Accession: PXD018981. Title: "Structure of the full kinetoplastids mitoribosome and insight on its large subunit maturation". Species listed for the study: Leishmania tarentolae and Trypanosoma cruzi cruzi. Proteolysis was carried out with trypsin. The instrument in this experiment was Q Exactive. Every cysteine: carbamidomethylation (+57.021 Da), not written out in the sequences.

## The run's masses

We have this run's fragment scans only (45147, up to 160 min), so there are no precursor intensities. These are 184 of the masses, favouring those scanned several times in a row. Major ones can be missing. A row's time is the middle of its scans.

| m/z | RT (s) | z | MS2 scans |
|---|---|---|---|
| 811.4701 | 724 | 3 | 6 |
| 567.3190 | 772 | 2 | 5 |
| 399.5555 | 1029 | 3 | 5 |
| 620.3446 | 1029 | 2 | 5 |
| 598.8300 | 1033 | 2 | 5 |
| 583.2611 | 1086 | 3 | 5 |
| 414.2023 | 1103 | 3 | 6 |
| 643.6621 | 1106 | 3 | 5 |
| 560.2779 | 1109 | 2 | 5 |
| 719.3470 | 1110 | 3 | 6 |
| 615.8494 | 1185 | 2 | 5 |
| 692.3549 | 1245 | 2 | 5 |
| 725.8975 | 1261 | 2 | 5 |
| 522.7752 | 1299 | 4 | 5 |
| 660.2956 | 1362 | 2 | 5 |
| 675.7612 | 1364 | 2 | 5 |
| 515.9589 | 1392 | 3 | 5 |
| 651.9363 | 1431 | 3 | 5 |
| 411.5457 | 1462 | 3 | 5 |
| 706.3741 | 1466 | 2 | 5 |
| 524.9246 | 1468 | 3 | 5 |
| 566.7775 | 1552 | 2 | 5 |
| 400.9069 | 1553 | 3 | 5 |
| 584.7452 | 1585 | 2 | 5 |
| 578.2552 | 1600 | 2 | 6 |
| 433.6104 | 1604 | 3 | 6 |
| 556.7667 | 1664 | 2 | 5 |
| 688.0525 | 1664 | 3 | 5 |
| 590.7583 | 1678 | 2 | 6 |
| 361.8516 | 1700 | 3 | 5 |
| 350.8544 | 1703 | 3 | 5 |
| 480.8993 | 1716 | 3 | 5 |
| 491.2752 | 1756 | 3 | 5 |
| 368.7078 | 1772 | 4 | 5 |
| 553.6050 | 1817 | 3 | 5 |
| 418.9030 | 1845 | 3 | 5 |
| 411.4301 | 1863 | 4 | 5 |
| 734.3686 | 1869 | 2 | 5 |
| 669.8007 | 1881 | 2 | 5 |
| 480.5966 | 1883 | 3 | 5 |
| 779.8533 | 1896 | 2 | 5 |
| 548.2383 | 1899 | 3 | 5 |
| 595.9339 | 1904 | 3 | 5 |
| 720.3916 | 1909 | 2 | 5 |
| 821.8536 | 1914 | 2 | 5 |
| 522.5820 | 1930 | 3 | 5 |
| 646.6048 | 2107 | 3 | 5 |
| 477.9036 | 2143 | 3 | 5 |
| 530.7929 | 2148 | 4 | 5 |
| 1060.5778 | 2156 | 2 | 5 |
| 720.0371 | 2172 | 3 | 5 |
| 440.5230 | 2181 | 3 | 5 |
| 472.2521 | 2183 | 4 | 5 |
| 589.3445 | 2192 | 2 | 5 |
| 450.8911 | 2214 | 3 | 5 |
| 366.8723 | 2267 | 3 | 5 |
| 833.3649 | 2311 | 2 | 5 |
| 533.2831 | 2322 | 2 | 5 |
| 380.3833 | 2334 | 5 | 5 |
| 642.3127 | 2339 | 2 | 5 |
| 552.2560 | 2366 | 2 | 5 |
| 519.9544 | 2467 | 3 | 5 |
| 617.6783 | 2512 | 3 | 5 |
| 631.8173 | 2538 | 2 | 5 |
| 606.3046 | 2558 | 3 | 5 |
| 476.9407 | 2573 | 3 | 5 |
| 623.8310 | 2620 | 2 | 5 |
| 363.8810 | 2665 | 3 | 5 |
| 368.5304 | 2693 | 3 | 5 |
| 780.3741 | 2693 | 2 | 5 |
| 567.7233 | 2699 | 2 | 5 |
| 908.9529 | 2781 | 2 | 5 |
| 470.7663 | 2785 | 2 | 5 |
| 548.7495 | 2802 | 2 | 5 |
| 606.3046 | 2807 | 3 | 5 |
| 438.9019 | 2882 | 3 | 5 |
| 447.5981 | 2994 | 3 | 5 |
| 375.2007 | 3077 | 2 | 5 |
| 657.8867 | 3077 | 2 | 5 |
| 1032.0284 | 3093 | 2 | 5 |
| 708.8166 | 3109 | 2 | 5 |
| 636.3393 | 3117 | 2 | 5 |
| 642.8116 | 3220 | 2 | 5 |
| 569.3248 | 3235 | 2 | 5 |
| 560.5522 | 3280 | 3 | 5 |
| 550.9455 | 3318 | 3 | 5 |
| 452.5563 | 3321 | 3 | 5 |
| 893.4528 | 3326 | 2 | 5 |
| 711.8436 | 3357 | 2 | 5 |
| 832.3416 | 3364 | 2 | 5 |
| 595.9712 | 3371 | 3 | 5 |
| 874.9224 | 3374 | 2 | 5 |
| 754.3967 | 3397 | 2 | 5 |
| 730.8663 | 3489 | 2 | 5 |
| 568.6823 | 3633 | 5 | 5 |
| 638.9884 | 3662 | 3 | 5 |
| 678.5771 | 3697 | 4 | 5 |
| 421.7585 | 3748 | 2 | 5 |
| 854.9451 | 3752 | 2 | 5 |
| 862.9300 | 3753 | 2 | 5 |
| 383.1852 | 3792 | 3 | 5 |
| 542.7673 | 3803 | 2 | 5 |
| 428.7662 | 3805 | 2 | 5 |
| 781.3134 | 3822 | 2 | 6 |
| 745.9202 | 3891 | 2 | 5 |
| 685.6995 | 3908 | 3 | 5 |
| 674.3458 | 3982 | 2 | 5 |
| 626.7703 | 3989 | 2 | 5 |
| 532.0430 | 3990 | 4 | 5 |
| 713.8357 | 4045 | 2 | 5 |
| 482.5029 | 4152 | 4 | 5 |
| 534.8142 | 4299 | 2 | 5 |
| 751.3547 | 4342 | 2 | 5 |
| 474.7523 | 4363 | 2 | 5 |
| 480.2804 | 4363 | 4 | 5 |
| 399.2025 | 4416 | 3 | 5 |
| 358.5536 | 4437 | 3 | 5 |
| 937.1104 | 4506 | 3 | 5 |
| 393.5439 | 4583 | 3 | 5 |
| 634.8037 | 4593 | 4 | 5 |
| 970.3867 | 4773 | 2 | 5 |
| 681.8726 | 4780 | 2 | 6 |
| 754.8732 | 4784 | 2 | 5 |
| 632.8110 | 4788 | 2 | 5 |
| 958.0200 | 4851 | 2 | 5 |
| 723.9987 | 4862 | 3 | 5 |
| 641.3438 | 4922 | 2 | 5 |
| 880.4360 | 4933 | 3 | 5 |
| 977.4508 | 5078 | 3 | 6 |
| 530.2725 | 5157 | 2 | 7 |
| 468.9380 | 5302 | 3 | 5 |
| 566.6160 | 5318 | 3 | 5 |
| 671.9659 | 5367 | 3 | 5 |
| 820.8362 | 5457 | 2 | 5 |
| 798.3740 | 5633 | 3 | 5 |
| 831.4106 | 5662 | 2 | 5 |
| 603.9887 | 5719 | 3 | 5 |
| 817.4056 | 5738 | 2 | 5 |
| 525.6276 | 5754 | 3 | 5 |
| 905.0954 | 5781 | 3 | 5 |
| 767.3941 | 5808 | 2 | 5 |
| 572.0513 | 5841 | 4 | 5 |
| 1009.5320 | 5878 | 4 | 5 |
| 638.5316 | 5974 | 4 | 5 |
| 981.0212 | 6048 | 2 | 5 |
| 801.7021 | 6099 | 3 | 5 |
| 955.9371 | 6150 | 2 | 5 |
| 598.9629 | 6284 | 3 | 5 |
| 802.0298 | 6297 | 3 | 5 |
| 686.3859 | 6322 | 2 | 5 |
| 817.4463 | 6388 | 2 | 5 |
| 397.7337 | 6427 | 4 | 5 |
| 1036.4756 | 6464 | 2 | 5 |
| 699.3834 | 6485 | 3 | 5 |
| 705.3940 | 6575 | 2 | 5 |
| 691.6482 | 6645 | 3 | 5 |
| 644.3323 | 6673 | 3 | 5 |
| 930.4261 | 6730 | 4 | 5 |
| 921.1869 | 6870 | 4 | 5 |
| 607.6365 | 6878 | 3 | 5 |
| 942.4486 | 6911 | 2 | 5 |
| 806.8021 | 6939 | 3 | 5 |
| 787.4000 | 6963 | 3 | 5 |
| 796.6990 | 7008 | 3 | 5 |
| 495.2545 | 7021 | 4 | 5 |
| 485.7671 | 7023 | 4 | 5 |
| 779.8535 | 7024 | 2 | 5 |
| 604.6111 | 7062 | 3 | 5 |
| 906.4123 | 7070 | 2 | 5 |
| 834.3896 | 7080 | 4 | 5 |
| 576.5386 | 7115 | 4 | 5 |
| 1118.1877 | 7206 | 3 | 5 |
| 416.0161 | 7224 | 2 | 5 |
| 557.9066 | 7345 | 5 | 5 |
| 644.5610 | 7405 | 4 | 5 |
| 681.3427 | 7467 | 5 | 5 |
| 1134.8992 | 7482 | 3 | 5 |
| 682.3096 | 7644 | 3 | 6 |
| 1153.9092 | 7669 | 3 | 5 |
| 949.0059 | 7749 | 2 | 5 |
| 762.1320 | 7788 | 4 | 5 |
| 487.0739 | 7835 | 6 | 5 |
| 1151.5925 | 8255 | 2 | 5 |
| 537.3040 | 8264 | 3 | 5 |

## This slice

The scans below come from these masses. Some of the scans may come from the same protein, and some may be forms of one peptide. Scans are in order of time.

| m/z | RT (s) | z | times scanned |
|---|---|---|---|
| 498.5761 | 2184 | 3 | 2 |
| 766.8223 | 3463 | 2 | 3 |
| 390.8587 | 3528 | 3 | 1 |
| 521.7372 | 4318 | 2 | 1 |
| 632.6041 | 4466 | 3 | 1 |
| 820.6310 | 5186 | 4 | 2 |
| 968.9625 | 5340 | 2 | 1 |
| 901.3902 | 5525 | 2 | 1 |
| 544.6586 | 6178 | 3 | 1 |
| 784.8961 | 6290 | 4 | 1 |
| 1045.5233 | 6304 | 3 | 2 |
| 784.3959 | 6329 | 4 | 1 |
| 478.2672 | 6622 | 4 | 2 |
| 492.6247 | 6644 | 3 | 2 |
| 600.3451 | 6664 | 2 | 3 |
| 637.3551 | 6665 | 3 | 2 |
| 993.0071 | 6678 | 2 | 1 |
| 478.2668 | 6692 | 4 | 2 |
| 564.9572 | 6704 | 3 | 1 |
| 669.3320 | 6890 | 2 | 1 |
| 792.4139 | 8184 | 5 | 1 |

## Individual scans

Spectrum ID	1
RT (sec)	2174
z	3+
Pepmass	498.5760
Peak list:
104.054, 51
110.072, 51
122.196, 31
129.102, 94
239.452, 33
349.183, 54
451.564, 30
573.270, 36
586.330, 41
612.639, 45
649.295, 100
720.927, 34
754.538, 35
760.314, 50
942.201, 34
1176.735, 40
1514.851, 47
Marked peaks: 349.183 y3 +SSR | 649.295 y6 +GNE | 586.330 b5 | 573.270 b10++ | 760.314 y7-NH3 | 104.054 imm. M
Top candidate: SLRQTMQGNESSR (prob. 0.90)
From: Mitochondrial small ribosomal subunit Rsm22 (C3747_69g130, A0A2V2WPA2, Trypanosoma cruzi)

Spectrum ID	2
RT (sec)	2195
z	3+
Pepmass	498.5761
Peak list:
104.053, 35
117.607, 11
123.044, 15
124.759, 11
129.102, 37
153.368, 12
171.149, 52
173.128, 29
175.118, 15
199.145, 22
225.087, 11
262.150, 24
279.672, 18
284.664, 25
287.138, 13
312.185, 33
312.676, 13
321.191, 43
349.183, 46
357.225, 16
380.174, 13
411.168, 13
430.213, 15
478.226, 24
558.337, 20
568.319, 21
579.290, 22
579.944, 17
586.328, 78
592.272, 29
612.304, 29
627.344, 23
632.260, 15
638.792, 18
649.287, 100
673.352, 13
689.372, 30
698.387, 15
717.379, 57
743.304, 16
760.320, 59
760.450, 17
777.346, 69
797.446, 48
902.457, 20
Same precursor as scan 1 and at about the same time. Recurring here: scan 1's b5, y3 and y6.
Marked peaks: 175.118 y1 +R | 262.150 y2 +S | 349.183 y3 +S | 478.226 y4 +E | 592.272 y5 +N | 649.287 y6 +G | 777.346 y7 +Q | 357.225 b3 +SLR | 586.328 b5 +QT | 717.379 b6 +M | 902.457 b8 +QG | 632.260 y6-NH3 | 760.320 y7-NH3 | 380.174 y7-H2O++ | 638.792 y11-NH3++ | 568.319 b5-H2O | 284.664 b5-H2O++ | 173.128 a2 | 558.337 a5 | 689.372 a6 | 104.053 imm. M
Top candidate: SLRQTMQGNESSR (prob. 0.99)
From: Mitochondrial small ribosomal subunit Rsm22 (C3747_69g130, A0A2V2WPA2, Trypanosoma cruzi)

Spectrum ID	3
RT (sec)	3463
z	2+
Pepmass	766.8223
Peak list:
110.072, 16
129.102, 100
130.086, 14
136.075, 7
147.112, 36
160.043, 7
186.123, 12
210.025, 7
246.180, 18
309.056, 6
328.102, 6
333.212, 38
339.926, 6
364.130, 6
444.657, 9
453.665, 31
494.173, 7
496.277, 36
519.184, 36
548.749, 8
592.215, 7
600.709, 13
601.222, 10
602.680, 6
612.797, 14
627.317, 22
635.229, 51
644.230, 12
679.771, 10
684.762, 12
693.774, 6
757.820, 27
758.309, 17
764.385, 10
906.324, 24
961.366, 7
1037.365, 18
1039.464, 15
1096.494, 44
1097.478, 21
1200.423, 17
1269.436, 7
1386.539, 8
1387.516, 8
Marked peaks: -
Top candidate: unidentified

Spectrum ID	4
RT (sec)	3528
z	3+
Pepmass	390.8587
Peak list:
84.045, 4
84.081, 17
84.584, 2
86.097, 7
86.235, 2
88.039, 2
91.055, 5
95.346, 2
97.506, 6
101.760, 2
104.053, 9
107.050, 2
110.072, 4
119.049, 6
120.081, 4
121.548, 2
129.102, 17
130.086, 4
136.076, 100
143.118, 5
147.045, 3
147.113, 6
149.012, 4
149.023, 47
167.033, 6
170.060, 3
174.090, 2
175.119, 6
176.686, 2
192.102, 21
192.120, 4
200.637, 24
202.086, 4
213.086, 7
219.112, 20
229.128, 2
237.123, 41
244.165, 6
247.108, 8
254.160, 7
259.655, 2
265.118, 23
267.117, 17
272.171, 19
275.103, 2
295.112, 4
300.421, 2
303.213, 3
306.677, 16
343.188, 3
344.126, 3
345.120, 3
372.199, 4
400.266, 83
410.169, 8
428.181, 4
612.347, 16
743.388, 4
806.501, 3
Marked peaks: 147.113 y1 +K | 303.213 y2 +R | 400.266 y3 +P | 200.637 y3++ | 612.347 y5 +PD | 306.677 y5++ | 743.388 y6 +M | 372.199 y6++ | 265.118 b2 +YT | 428.181 b3 +Y | 129.102 y1-H2O | 130.086 y1-NH3 | 247.108 b2-H2O | 410.169 b3-H2O | 237.123 a2 | 213.086 internal PD | 254.160 internal PR | 267.117 internal YM-CO | 295.112 internal YM | 344.126 internal MPD | 84.081 imm. K-NH3 | 88.039 imm. D | 104.053 imm. M | 136.076 imm. Y
Top candidate: YTYMPDPRK (prob. 0.99)
From: Small ribosomal subunit protein mS41 (LtaPh_3306500, A0A640KQY2, Leishmania tarentolae)

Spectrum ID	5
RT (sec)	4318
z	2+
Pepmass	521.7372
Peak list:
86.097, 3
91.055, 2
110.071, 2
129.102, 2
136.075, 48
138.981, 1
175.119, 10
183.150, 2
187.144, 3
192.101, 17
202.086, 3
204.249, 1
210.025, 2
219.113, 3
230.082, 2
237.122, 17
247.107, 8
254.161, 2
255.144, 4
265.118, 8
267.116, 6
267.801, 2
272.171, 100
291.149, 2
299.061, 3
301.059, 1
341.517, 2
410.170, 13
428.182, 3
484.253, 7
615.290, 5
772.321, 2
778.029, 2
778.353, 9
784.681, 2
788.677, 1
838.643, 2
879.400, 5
Relative to scan 4, this peptide measures about 128.09 Da lighter. Recurring here: that scan's b2 and b3. Moved by the same mass: that scan's y2 to 175.119 (y1 here), y3 to 272.171 (y2 here), y5 to 484.253 (y4 here), y6 to 615.290 (y5 here).
Marked peaks: 175.119 y1 +R | 272.171 y2 +P | 484.253 y4 +PD | 615.290 y5 +M | 778.353 y6 +Y | 879.400 y7 +T | 265.118 b2 +YT | 428.182 b3 +Y | 254.161 y2-H2O | 255.144 y2-NH3 | 247.107 b2-H2O | 410.170 b3-H2O | 237.122 a2 | 136.075 imm. Y
Top candidate: YTYMPDPR (prob. 0.99)
From: Small ribosomal subunit protein mS41 (LtaPh_3306500, A0A640KQY2, Leishmania tarentolae)

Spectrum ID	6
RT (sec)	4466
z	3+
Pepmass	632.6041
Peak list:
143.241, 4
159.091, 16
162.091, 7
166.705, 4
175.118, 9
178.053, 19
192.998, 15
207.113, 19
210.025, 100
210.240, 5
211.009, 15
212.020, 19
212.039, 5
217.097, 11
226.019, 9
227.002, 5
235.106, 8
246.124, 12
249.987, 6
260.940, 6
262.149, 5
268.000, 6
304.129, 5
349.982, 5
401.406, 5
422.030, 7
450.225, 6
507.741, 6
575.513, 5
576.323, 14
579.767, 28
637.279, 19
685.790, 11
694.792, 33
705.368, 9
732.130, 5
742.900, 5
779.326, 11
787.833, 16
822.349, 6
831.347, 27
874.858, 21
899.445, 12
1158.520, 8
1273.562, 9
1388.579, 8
Marked peaks: 175.118 y1 +R | 262.149 y2 +S | 576.323 y4 +WK | 705.368 y5 +E | 899.445 y7 +GH | 450.225 y7++ | 507.741 y8++ +D | 1158.520 y10 +GS | 579.767 y10++ | 1273.562 y11 +D | 637.279 y11++ | 1388.579 y12 +D | 694.792 y12++ | 787.833 y13++ +W | 831.347 y14++ +S | 874.858 y15++ +S | 235.106 b2 +FS | 685.790 y12-H2O++ | 779.326 y13-NH3++ | 822.349 y14-H2O++ | 217.097 b2-H2O | 304.129 b3-H2O | 207.113 a2 | 159.091 imm. W
Top candidate: FSSWDDGSDGHEWKSR (prob. 0.99)
From: Uncharacterized protein (C3747_91g109, A0A2V2WIB2, Trypanosoma cruzi)

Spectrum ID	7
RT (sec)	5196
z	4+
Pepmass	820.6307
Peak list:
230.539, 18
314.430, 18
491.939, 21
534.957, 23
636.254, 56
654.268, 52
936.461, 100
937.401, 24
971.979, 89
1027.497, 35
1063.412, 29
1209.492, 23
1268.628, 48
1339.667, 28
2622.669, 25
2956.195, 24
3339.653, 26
Marked peaks: 1268.628 y11 | 1339.667 y12 +A | 936.461 y18++ | 971.979 y19++ +A | 654.268 b6 | 1209.492 b12 | 1027.497 y20-NH3++ | 636.254 b6-H2O
Top candidate: EGAMHQPGESGQQAGSSSTIAGKETWSQFSAK (prob. 0.60)
From: Mitochondrial small ribosomal subunit Rsm22 (C3747_69g130, A0A2V2WPA2, Trypanosoma cruzi), if the peptide is right

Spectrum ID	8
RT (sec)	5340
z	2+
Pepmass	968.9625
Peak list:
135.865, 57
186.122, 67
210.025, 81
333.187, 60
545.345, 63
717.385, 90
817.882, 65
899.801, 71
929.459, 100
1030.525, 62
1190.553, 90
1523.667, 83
Marked peaks: 333.187 y3 +TGR | 545.345 y5 +LV | 717.385 y7 +GD | 929.459 y9 +PD | 1030.525 y10 +T | 1190.553 y11 +C | 1523.667 y14 +ADF | 186.122 b2 +GK
Top candidate: GKVQADFCTPDGDLVTGR picked at isotope +1 (prob. 0.85); GKVQ(+0.98)ADFCTPDGDLVTGR (prob. 0.05)
Either deamidation, or the instrument picked a heavier isotope.
From: Mitochondrial small ribosomal subunit Rsm22 (C3747_69g130, A0A2V2WPA2, Trypanosoma cruzi)

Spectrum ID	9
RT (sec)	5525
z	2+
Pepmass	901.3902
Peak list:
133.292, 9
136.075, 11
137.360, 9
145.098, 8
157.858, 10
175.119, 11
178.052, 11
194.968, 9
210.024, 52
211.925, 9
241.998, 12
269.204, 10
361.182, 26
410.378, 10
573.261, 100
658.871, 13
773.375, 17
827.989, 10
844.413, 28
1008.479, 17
Marked peaks: 175.119 y1 +R | 361.182 y3 +GE | 573.261 y5 +PD | 773.375 y7 +SI | 844.413 y8 +A | 136.075 imm. Y
Top candidate: DTADYNNYASIPDGER picked at isotope +1 (prob. 0.90)
From: Uncharacterized protein (C3747_91g109, A0A2V2WIB2, Trypanosoma cruzi)

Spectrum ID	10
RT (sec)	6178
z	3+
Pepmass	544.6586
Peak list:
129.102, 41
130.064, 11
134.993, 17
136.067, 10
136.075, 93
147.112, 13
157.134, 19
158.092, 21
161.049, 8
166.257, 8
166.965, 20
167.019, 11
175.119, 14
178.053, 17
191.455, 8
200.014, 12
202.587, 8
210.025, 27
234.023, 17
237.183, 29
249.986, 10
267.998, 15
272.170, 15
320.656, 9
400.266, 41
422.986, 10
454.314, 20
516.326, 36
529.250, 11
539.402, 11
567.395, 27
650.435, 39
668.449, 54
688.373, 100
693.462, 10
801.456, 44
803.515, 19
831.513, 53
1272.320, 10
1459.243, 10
Marked peaks: 175.119 y1 +R | 516.326 y4 +VNK | 688.373 y6 +GD | 801.456 y7 +L | 454.314 b4 | 567.395 b5 +L | 668.449 b6 +T | 831.513 b7 +Y | 158.092 y1-NH3 | 650.435 b6-H2O | 539.402 a5 | 803.515 a7 | 136.075 imm. Y
Top candidate: RLLALTYLGDVNKR (prob. 0.99)
From: Uncharacterized protein (C3747_91g109, A0A2V2WIB2, Trypanosoma cruzi)

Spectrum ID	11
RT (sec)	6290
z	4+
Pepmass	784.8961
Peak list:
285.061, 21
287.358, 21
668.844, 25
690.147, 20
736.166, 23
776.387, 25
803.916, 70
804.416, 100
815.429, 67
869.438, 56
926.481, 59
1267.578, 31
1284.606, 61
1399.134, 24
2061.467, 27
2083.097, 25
Marked peaks: 815.429 y7 | 1284.606 y11 | 803.916 b14++ | 869.438 b15++ +M | 1267.578 y11-NH3 | 804.416 b14++ M+1
Top candidate: NREEPVRLQVNAAEMIPENEPDTLNQK picked at isotope +2 (prob. 0.55)
From: Mitochondrial small ribosomal subunit Rsm22 (C3747_69g130, A0A2V2WPA2, Trypanosoma cruzi), if the peptide is right

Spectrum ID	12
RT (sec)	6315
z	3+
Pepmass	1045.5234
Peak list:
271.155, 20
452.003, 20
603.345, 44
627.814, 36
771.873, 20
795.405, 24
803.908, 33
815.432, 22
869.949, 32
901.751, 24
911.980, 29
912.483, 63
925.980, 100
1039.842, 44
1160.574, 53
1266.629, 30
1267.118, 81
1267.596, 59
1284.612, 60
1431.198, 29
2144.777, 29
Marked peaks: 603.345 y5 | 815.432 y7 +PD | 1284.612 y11 | 271.155 b2 +NR | 803.908 b14++ | 925.980 b16++ +MI | 1160.574 b20++ | 1266.629 b22++ +PD | 1267.596 y11-NH3 | 795.405 b14-NH3++ | 1039.842 precursor-NH3+++
Top candidate: NREEPVRLQVNAAEMIPENEPDTLNQK (prob. 0.60)
From: Mitochondrial small ribosomal subunit Rsm22 (C3747_69g130, A0A2V2WPA2, Trypanosoma cruzi), if the peptide is right

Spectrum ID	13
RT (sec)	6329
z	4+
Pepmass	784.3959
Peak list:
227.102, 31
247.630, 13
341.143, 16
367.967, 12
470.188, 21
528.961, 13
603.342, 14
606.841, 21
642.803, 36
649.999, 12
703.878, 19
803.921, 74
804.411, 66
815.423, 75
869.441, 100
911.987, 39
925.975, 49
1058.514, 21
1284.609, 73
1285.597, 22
Marked peaks: 603.342 y5 | 815.423 y7 +PD | 1058.514 y9 +NE | 1284.609 y11 +PE | 642.803 y11++ | 703.878 b12++ | 803.921 b14++ +AE | 869.441 b15++ +M | 925.975 b16++ +I | 649.999 b17+++ +P | 227.102 internal EP | 341.143 internal PEN | 470.188 internal PENE
Top candidate: NREEPVRLQVNAAEMIPENEPDTLNQK (prob. 0.90)
From: Mitochondrial small ribosomal subunit Rsm22 (C3747_69g130, A0A2V2WPA2, Trypanosoma cruzi)

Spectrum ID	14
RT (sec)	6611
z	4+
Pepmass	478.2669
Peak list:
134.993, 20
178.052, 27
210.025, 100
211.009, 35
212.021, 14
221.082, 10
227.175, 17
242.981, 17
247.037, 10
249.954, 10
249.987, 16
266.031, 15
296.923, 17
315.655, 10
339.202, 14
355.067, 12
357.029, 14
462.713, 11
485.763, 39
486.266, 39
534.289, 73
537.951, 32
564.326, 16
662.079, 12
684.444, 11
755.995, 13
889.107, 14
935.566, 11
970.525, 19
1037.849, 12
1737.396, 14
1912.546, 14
Marked peaks: 564.326 y4 | 970.525 y8 | 485.763 y8++ | 534.289 y9++ +P | 227.175 b2 +LI | 339.202 internal PLQ | 486.266 y8++ M+1
Top candidate: LIFPLQMPPATHKFNR (prob. 0.90)
From: Mitochondrial small ribosomal subunit Rsm22 (C3747_69g130, A0A2V2WPA2, Trypanosoma cruzi)

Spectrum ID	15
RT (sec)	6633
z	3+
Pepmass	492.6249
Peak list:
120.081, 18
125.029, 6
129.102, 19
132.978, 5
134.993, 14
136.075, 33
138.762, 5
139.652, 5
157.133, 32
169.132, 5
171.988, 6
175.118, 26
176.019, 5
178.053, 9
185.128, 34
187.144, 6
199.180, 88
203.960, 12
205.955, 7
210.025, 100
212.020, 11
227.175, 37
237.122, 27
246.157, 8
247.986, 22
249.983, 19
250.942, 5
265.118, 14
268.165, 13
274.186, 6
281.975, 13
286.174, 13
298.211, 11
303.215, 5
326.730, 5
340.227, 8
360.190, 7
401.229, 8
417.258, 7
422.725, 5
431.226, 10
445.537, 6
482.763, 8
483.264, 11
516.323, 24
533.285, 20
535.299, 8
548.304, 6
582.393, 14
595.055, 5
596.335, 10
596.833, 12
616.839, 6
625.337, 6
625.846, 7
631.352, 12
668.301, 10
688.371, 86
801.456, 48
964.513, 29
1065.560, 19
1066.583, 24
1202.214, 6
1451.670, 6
Relative to scan 10, the neutral mass is about 156.10 Da lighter. Shared peaks include that scan's y1, y4, y6 and y7. Shifted by that mass: that scan's b4 to 298.211 (b3 here).
Marked peaks: 175.118 y1 +R | 303.215 y2 +K | 417.258 y3 +N | 516.323 y4 +V | 631.352 y5 +D | 688.371 y6 +G | 801.456 y7 +L | 401.229 y7++ | 964.513 y8 +Y | 482.763 y8++ | 1065.560 y9 +T | 533.285 y9++ | 227.175 b2 +LL | 298.211 b3 +A | 616.839 y11-NH3++ | 199.180 a2 | 157.133 internal LA-CO | 185.128 internal LA | 237.122 internal TY-CO | 265.118 internal TY | 268.165 internal ALT-H2O | 286.174 internal ALT | 136.075 imm. Y
Top candidate: LLALTYLGDVNKR (prob. 0.99)
From: Uncharacterized protein (C3747_91g109, A0A2V2WIB2, Trypanosoma cruzi)

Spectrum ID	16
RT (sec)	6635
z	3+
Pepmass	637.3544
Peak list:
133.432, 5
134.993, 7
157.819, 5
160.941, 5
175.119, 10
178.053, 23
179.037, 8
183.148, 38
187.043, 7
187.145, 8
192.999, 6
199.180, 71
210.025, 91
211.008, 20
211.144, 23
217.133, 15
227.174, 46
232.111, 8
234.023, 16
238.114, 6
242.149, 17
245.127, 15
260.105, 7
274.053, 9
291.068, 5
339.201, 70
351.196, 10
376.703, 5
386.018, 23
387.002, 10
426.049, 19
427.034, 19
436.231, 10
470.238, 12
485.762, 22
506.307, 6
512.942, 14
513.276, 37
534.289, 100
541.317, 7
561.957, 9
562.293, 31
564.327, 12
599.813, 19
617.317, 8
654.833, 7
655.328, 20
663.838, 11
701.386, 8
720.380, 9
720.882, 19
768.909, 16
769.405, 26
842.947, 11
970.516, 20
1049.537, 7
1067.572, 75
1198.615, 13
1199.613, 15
Same neutral mass as scan 14, in a different charge state and at about the same time. Shared peaks include that scan's b2, y4, y8, y8++ and y9++.
Marked peaks: 175.119 y1 +R | 436.231 y3 +FN | 564.327 y4 +K | 701.386 y5 +H | 351.196 y5++ | 970.516 y8 +PAT | 485.762 y8++ | 1067.572 y9 +P | 534.289 y9++ | 1198.615 y10 +M | 599.813 y10++ | 663.838 y11++ +Q | 720.380 y12++ +L | 768.909 y13++ +P | 512.942 y13+++ | 227.174 b2 +LI | 654.833 y11-H2O++ | 655.328 y11-NH3++ | 199.180 a2 | 183.148 internal PL-CO | 211.144 internal PL | 217.133 internal FP-CO | 232.111 internal QM-CO | 242.149 internal LQ | 245.127 internal FP | 260.105 internal QM | 339.201 internal PLQ | 769.405 y13++ M+1 | 1199.613 y10 M+1
Top candidate: LIFPLQMPPATHKFNR (prob. 0.99)
From: Mitochondrial small ribosomal subunit Rsm22 (C3747_69g130, A0A2V2WPA2, Trypanosoma cruzi)

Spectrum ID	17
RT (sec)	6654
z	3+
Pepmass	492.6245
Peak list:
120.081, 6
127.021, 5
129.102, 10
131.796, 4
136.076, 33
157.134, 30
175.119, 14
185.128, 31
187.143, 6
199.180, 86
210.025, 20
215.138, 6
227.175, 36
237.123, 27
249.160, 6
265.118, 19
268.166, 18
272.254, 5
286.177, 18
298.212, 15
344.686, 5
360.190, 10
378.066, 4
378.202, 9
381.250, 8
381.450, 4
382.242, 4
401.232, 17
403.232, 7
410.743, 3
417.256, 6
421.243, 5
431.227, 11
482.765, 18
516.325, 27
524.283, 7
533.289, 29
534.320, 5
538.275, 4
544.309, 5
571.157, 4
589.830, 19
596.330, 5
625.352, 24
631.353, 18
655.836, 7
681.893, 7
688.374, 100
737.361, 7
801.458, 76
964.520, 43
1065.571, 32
Same precursor as scan 15 and at about the same time. Recurring here: that scan's y5, y6, y7, y7++, y8, y8++, y9 and y9++.
Marked peaks: 175.119 y1 +R | 417.256 y3 +NK | 516.325 y4 +V | 631.353 y5 +D | 688.374 y6 +G | 344.686 y6++ | 801.458 y7 +L | 401.232 y7++ | 964.520 y8 +Y | 482.765 y8++ | 1065.571 y9 +T | 533.289 y9++ | 589.830 y10++ +L | 625.352 y11++ +A | 681.893 y12++ +L | 227.175 b2 +LL | 298.212 b3 +A | 524.283 y9-H2O++ | 199.180 a2 | 157.134 internal LA-CO | 185.128 internal LA | 187.143 internal LT-CO | 215.138 internal LT | 237.123 internal TY-CO | 265.118 internal TY | 268.166 internal ALT-H2O | 286.177 internal ALT | 360.190 internal LTY-H2O | 378.202 internal LTY | 136.076 imm. Y
Top candidate: LLALTYLGDVNKR (prob. 0.99)
From: Uncharacterized protein (C3747_91g109, A0A2V2WIB2, Trypanosoma cruzi)

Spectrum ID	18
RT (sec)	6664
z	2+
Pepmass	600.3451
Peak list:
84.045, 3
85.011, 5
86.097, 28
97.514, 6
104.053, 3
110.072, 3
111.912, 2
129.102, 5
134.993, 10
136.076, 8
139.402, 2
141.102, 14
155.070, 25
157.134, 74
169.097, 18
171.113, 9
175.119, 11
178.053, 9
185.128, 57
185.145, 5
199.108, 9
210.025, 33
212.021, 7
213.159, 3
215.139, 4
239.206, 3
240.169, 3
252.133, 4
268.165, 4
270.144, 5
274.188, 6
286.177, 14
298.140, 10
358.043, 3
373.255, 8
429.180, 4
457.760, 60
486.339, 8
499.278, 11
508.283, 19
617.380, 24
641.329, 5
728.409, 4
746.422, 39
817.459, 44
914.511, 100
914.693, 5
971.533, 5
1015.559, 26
Marked peaks: 175.119 y1 +R | 274.188 y2 +V | 373.255 y3 +V | 486.339 y4 +L | 617.380 y5 +M | 746.422 y6 +E | 817.459 y7 +A | 914.511 y8 +P | 457.760 y8++ | 1015.559 y9 +T | 508.283 y9++ | 185.128 b2 +AI | 286.177 b3 +T | 728.409 y6-H2O | 499.278 y9-H2O++ | 268.165 b3-H2O | 157.134 a2 | 141.102 internal PA-CO | 169.097 internal PA | 171.113 internal TP-CO | 199.108 internal TP | 213.159 internal LV | 215.139 internal IT | 252.133 internal TPA-H2O | 270.144 internal TPA | 298.140 internal PAE | 429.180 internal PAEM | 641.329 internal PAEMLV | 84.045 imm. E-H2O | 86.097 imm. L/I | 104.053 imm. M
Top candidate: AITPAEMLVVR (prob. 0.99)
From: Mitochondrial small ribosomal subunit Rsm22 (C3747_69g130, A0A2V2WPA2, Trypanosoma cruzi)

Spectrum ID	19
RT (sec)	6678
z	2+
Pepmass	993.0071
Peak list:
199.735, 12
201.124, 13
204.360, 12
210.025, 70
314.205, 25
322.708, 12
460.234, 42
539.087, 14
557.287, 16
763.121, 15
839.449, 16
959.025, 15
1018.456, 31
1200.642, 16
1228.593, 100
Marked peaks: 460.234 y4 | 1018.456 y10 | 1228.593 y12 +PL | 201.124 b2 +SL | 314.205 b3 +L
Top candidate: SLLVENTPLPTSSADGPMR (prob. 0.90)
From: RanBP2-type domain-containing protein (ECC02_001880, A0A7J6YE24, Trypanosoma cruzi)

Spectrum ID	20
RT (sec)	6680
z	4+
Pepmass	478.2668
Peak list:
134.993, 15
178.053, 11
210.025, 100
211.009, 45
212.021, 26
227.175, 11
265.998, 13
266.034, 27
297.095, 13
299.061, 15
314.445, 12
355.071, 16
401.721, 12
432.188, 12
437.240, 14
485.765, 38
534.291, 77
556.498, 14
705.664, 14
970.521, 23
The same precursor as scan 14. Shared peaks include scan 14's b2, y8, y8++ and y9++.
Marked peaks: 401.721 y6++ | 437.240 y7++ +A | 970.521 y8 +P | 485.765 y8++ | 534.291 y9++ +P | 227.175 b2 +LI
Top candidate: LIFPLQMPPATHKFNR (prob. 0.90)
From: Mitochondrial small ribosomal subunit Rsm22 (C3747_69g130, A0A2V2WPA2, Trypanosoma cruzi)

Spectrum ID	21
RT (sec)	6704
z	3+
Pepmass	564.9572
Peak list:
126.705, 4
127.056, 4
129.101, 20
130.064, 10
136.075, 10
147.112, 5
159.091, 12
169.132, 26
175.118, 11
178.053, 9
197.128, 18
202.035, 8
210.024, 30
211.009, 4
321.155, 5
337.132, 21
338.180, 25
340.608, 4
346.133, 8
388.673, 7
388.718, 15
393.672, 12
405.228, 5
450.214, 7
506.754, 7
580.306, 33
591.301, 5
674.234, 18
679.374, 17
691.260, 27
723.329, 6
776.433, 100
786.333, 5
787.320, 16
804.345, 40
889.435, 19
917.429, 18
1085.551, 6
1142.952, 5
Marked peaks: 175.118 y1 +R | 338.180 y2 +Y | 580.306 y4 +IE | 679.374 y5 +V | 776.433 y6 +P | 388.718 y6++ | 691.260 b5 | 346.133 b5++ | 804.345 b6 +I | 917.429 b7 +I | 321.155 y2-NH3 | 674.234 b5-NH3 | 337.132 b5-H2O++ | 786.333 b6-H2O | 787.320 b6-NH3 | 393.672 b6-H2O++ | 450.214 b7-H2O++ | 889.435 a7 | 169.132 internal PV-CO | 197.128 internal PV | 136.075 imm. Y
Top candidate: QCMRDIIPVIEYR (prob. 0.99)
From: Mitochondrial small ribosomal subunit Rsm22 (C3747_69g130, A0A2V2WPA2, Trypanosoma cruzi)

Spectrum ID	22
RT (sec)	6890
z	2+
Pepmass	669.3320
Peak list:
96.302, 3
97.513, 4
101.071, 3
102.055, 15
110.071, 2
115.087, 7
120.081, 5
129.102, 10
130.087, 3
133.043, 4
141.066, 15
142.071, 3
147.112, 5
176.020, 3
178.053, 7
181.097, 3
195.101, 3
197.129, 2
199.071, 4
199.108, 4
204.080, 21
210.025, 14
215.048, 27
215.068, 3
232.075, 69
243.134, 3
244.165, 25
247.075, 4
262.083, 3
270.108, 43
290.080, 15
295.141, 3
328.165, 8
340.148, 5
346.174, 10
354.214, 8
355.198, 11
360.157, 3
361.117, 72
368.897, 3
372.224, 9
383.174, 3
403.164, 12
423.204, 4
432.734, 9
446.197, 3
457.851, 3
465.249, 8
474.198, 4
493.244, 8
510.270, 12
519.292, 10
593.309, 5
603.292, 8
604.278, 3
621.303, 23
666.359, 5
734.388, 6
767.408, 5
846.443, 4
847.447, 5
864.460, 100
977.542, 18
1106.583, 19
Marked peaks: 147.112 y1 +K | 244.165 y2 +P | 372.224 y3 +Q | 519.292 y4 +F | 666.359 y5 +F | 767.408 y6 +T | 864.460 y7 +P | 432.734 y7++ | 977.542 y8 +L | 1106.583 y9 +E | 232.075 b2 +AC | 361.117 b3 +E | 474.198 b4 +L | 129.102 y1-H2O | 130.087 y1-NH3 | 354.214 y3-H2O | 355.198 y3-NH3 | 846.443 y7-H2O | 204.080 a2 | 181.097 internal PT-H2O | 199.108 internal PT | 243.134 internal EL | 262.083 internal CE-CO | 290.080 internal CE | 295.141 internal FF | 328.165 internal PTF-H2O | 346.174 internal PTF | 403.164 internal CEL | 423.204 internal FFQ | 493.244 internal PTFF | 621.303 internal PTFFQ | 101.071 imm. Q | 102.055 imm. E | 120.081 imm. F | 133.043 imm. C(cam)
Top candidate: ACELPTFFQPK (prob. 0.99)
From: Uncharacterized protein (C3747_91g109, A0A2V2WIB2, Trypanosoma cruzi)

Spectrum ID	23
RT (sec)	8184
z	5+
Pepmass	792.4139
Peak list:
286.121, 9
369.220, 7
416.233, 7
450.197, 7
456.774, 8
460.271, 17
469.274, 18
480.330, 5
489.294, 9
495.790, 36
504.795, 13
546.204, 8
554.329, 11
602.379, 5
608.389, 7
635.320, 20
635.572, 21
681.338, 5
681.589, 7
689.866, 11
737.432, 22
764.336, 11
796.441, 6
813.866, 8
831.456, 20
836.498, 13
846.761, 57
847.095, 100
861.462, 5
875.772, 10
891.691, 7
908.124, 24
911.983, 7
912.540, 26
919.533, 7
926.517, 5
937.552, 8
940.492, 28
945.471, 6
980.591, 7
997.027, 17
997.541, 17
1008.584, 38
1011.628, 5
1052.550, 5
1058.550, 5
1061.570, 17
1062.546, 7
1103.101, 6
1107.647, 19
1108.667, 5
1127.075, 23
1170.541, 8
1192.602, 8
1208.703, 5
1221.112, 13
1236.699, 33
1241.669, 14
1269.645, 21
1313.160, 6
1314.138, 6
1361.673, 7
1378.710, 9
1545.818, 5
Marked peaks: 489.294 y3 +WKR | 602.379 y4 +I | 912.540 y7 +PNV | 456.774 y7++ | 1011.628 y8 +V | 1241.669 y10 +DD | 1378.710 y11 +H | 689.866 y11++ | 861.462 y14++ +MVL | 911.983 y15++ +T | 940.492 y16++ +G | 997.027 y17++ +I | 1061.570 y18++ +E | 1127.075 y19++ +M | 1192.602 y20++ +M | 1221.112 y21++ +G | 1269.645 y22++ +P | 846.761 y22+++ | 1313.160 y23++ +S | 875.772 y23+++ | 1361.673 y24++ +P | 908.124 y24+++ | 480.330 b4 | 608.389 b5 +Q | 737.432 b6 +E | 369.220 b6++ | 836.498 b7 +V | 937.552 b8 +T | 469.274 b8++ | 1008.584 b9 +A | 504.795 b9++ | 1107.647 b10 +V | 554.329 b10++ | 1236.699 b11 +E | 1052.550 y18-H2O++ | 919.533 b8-H2O | 460.271 b8-H2O++ | 495.790 b9-H2O++ | 980.591 a9 | 1208.703 a11 | 286.121 internal PGM | 546.204 internal PGMME | 847.095 y22+++ M+1
Top candidate: LRPLQEVTAVEPSPGMMEIGTMVLHDDVPNVIWKR (prob. 0.99)
From: Mitochondrial small ribosomal subunit Rsm22 (C3747_69g130, A0A2V2WPA2, Trypanosoma cruzi)

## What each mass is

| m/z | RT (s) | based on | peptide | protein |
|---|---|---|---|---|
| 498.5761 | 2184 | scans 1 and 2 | SLRQTMQGNESSR | Mitochondrial small ribosomal subunit Rsm22 (A0A2V2WPA2) |
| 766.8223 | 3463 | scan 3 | not assigned | - |
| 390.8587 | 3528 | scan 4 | YTYMPDPRK | Small ribosomal subunit protein mS41 (A0A640KQY2) |
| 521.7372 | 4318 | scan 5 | YTYMPDPR | Small ribosomal subunit protein mS41 (A0A640KQY2) |
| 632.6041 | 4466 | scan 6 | FSSWDDGSDGHEWKSR | Uncharacterized protein (A0A2V2WIB2) |
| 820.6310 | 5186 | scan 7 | EGAMHQPGESGQQAGSSSTIAGKETWSQFSAK (uncertain) | Mitochondrial small ribosomal subunit Rsm22 (A0A2V2WPA2), if the peptide is right |
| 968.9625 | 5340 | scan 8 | GKVQADFCTPDGDLVTGR picked at isotope +1 | Mitochondrial small ribosomal subunit Rsm22 (A0A2V2WPA2) |
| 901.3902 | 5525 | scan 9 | DTADYNNYASIPDGER picked at isotope +1 | Uncharacterized protein (A0A2V2WIB2) |
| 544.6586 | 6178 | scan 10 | RLLALTYLGDVNKR | Uncharacterized protein (A0A2V2WIB2) |
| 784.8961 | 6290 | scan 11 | NREEPVRLQVNAAEMIPENEPDTLNQK picked at isotope +2 (uncertain) | Mitochondrial small ribosomal subunit Rsm22 (A0A2V2WPA2), if the peptide is right |
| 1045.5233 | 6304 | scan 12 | NREEPVRLQVNAAEMIPENEPDTLNQK (uncertain) | Mitochondrial small ribosomal subunit Rsm22 (A0A2V2WPA2), if the peptide is right |
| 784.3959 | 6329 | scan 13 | NREEPVRLQVNAAEMIPENEPDTLNQK | Mitochondrial small ribosomal subunit Rsm22 (A0A2V2WPA2) |
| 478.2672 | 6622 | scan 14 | LIFPLQMPPATHKFNR | Mitochondrial small ribosomal subunit Rsm22 (A0A2V2WPA2) |
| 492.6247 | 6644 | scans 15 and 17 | LLALTYLGDVNKR | Uncharacterized protein (A0A2V2WIB2) |
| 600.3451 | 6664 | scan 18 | AITPAEMLVVR | Mitochondrial small ribosomal subunit Rsm22 (A0A2V2WPA2) |
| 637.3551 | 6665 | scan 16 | LIFPLQMPPATHKFNR | Mitochondrial small ribosomal subunit Rsm22 (A0A2V2WPA2) |
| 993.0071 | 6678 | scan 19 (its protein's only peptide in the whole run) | SLLVENTPLPTSSADGPMR | RanBP2-type domain-containing protein (A0A7J6YE24) (rests on one peptide) |
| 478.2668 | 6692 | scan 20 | LIFPLQMPPATHKFNR | Mitochondrial small ribosomal subunit Rsm22 (A0A2V2WPA2) |
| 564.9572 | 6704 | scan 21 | QCMRDIIPVIEYR | Mitochondrial small ribosomal subunit Rsm22 (A0A2V2WPA2) |
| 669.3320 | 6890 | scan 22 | ACELPTFFQPK | Uncharacterized protein (A0A2V2WIB2) |
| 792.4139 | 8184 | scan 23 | LRPLQEVTAVEPSPGMMEIGTMVLHDDVPNVIWKR | Mitochondrial small ribosomal subunit Rsm22 (A0A2V2WPA2) |

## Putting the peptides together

- Scans 1, 2, 8, 13, 14, 16, 18, 20, 21 and 23: 7 peptides of Mitochondrial small ribosomal subunit Rsm22 (C3747_69g130, A0A2V2WPA2, Trypanosoma cruzi). These scans cover residues 156-195, 320-332, 474-508, 763-778, 790-800 and 828-845 of its 1037 residues. Scans 7, 11 and 12 may belong here too.
- Scans 4 and 5: 2 peptides of Small ribosomal subunit protein mS41 (LtaPh_3306500, A0A640KQY2, Leishmania tarentolae). These scans cover residues 20-28 of its 190 residues.
- Scans 6, 9, 10, 15, 17 and 22: 5 peptides of Uncharacterized protein (C3747_91g109, A0A2V2WIB2, Trypanosoma cruzi). These scans cover residues 15-30, 36-49, 69-79 and 144-159 of its 178 residues.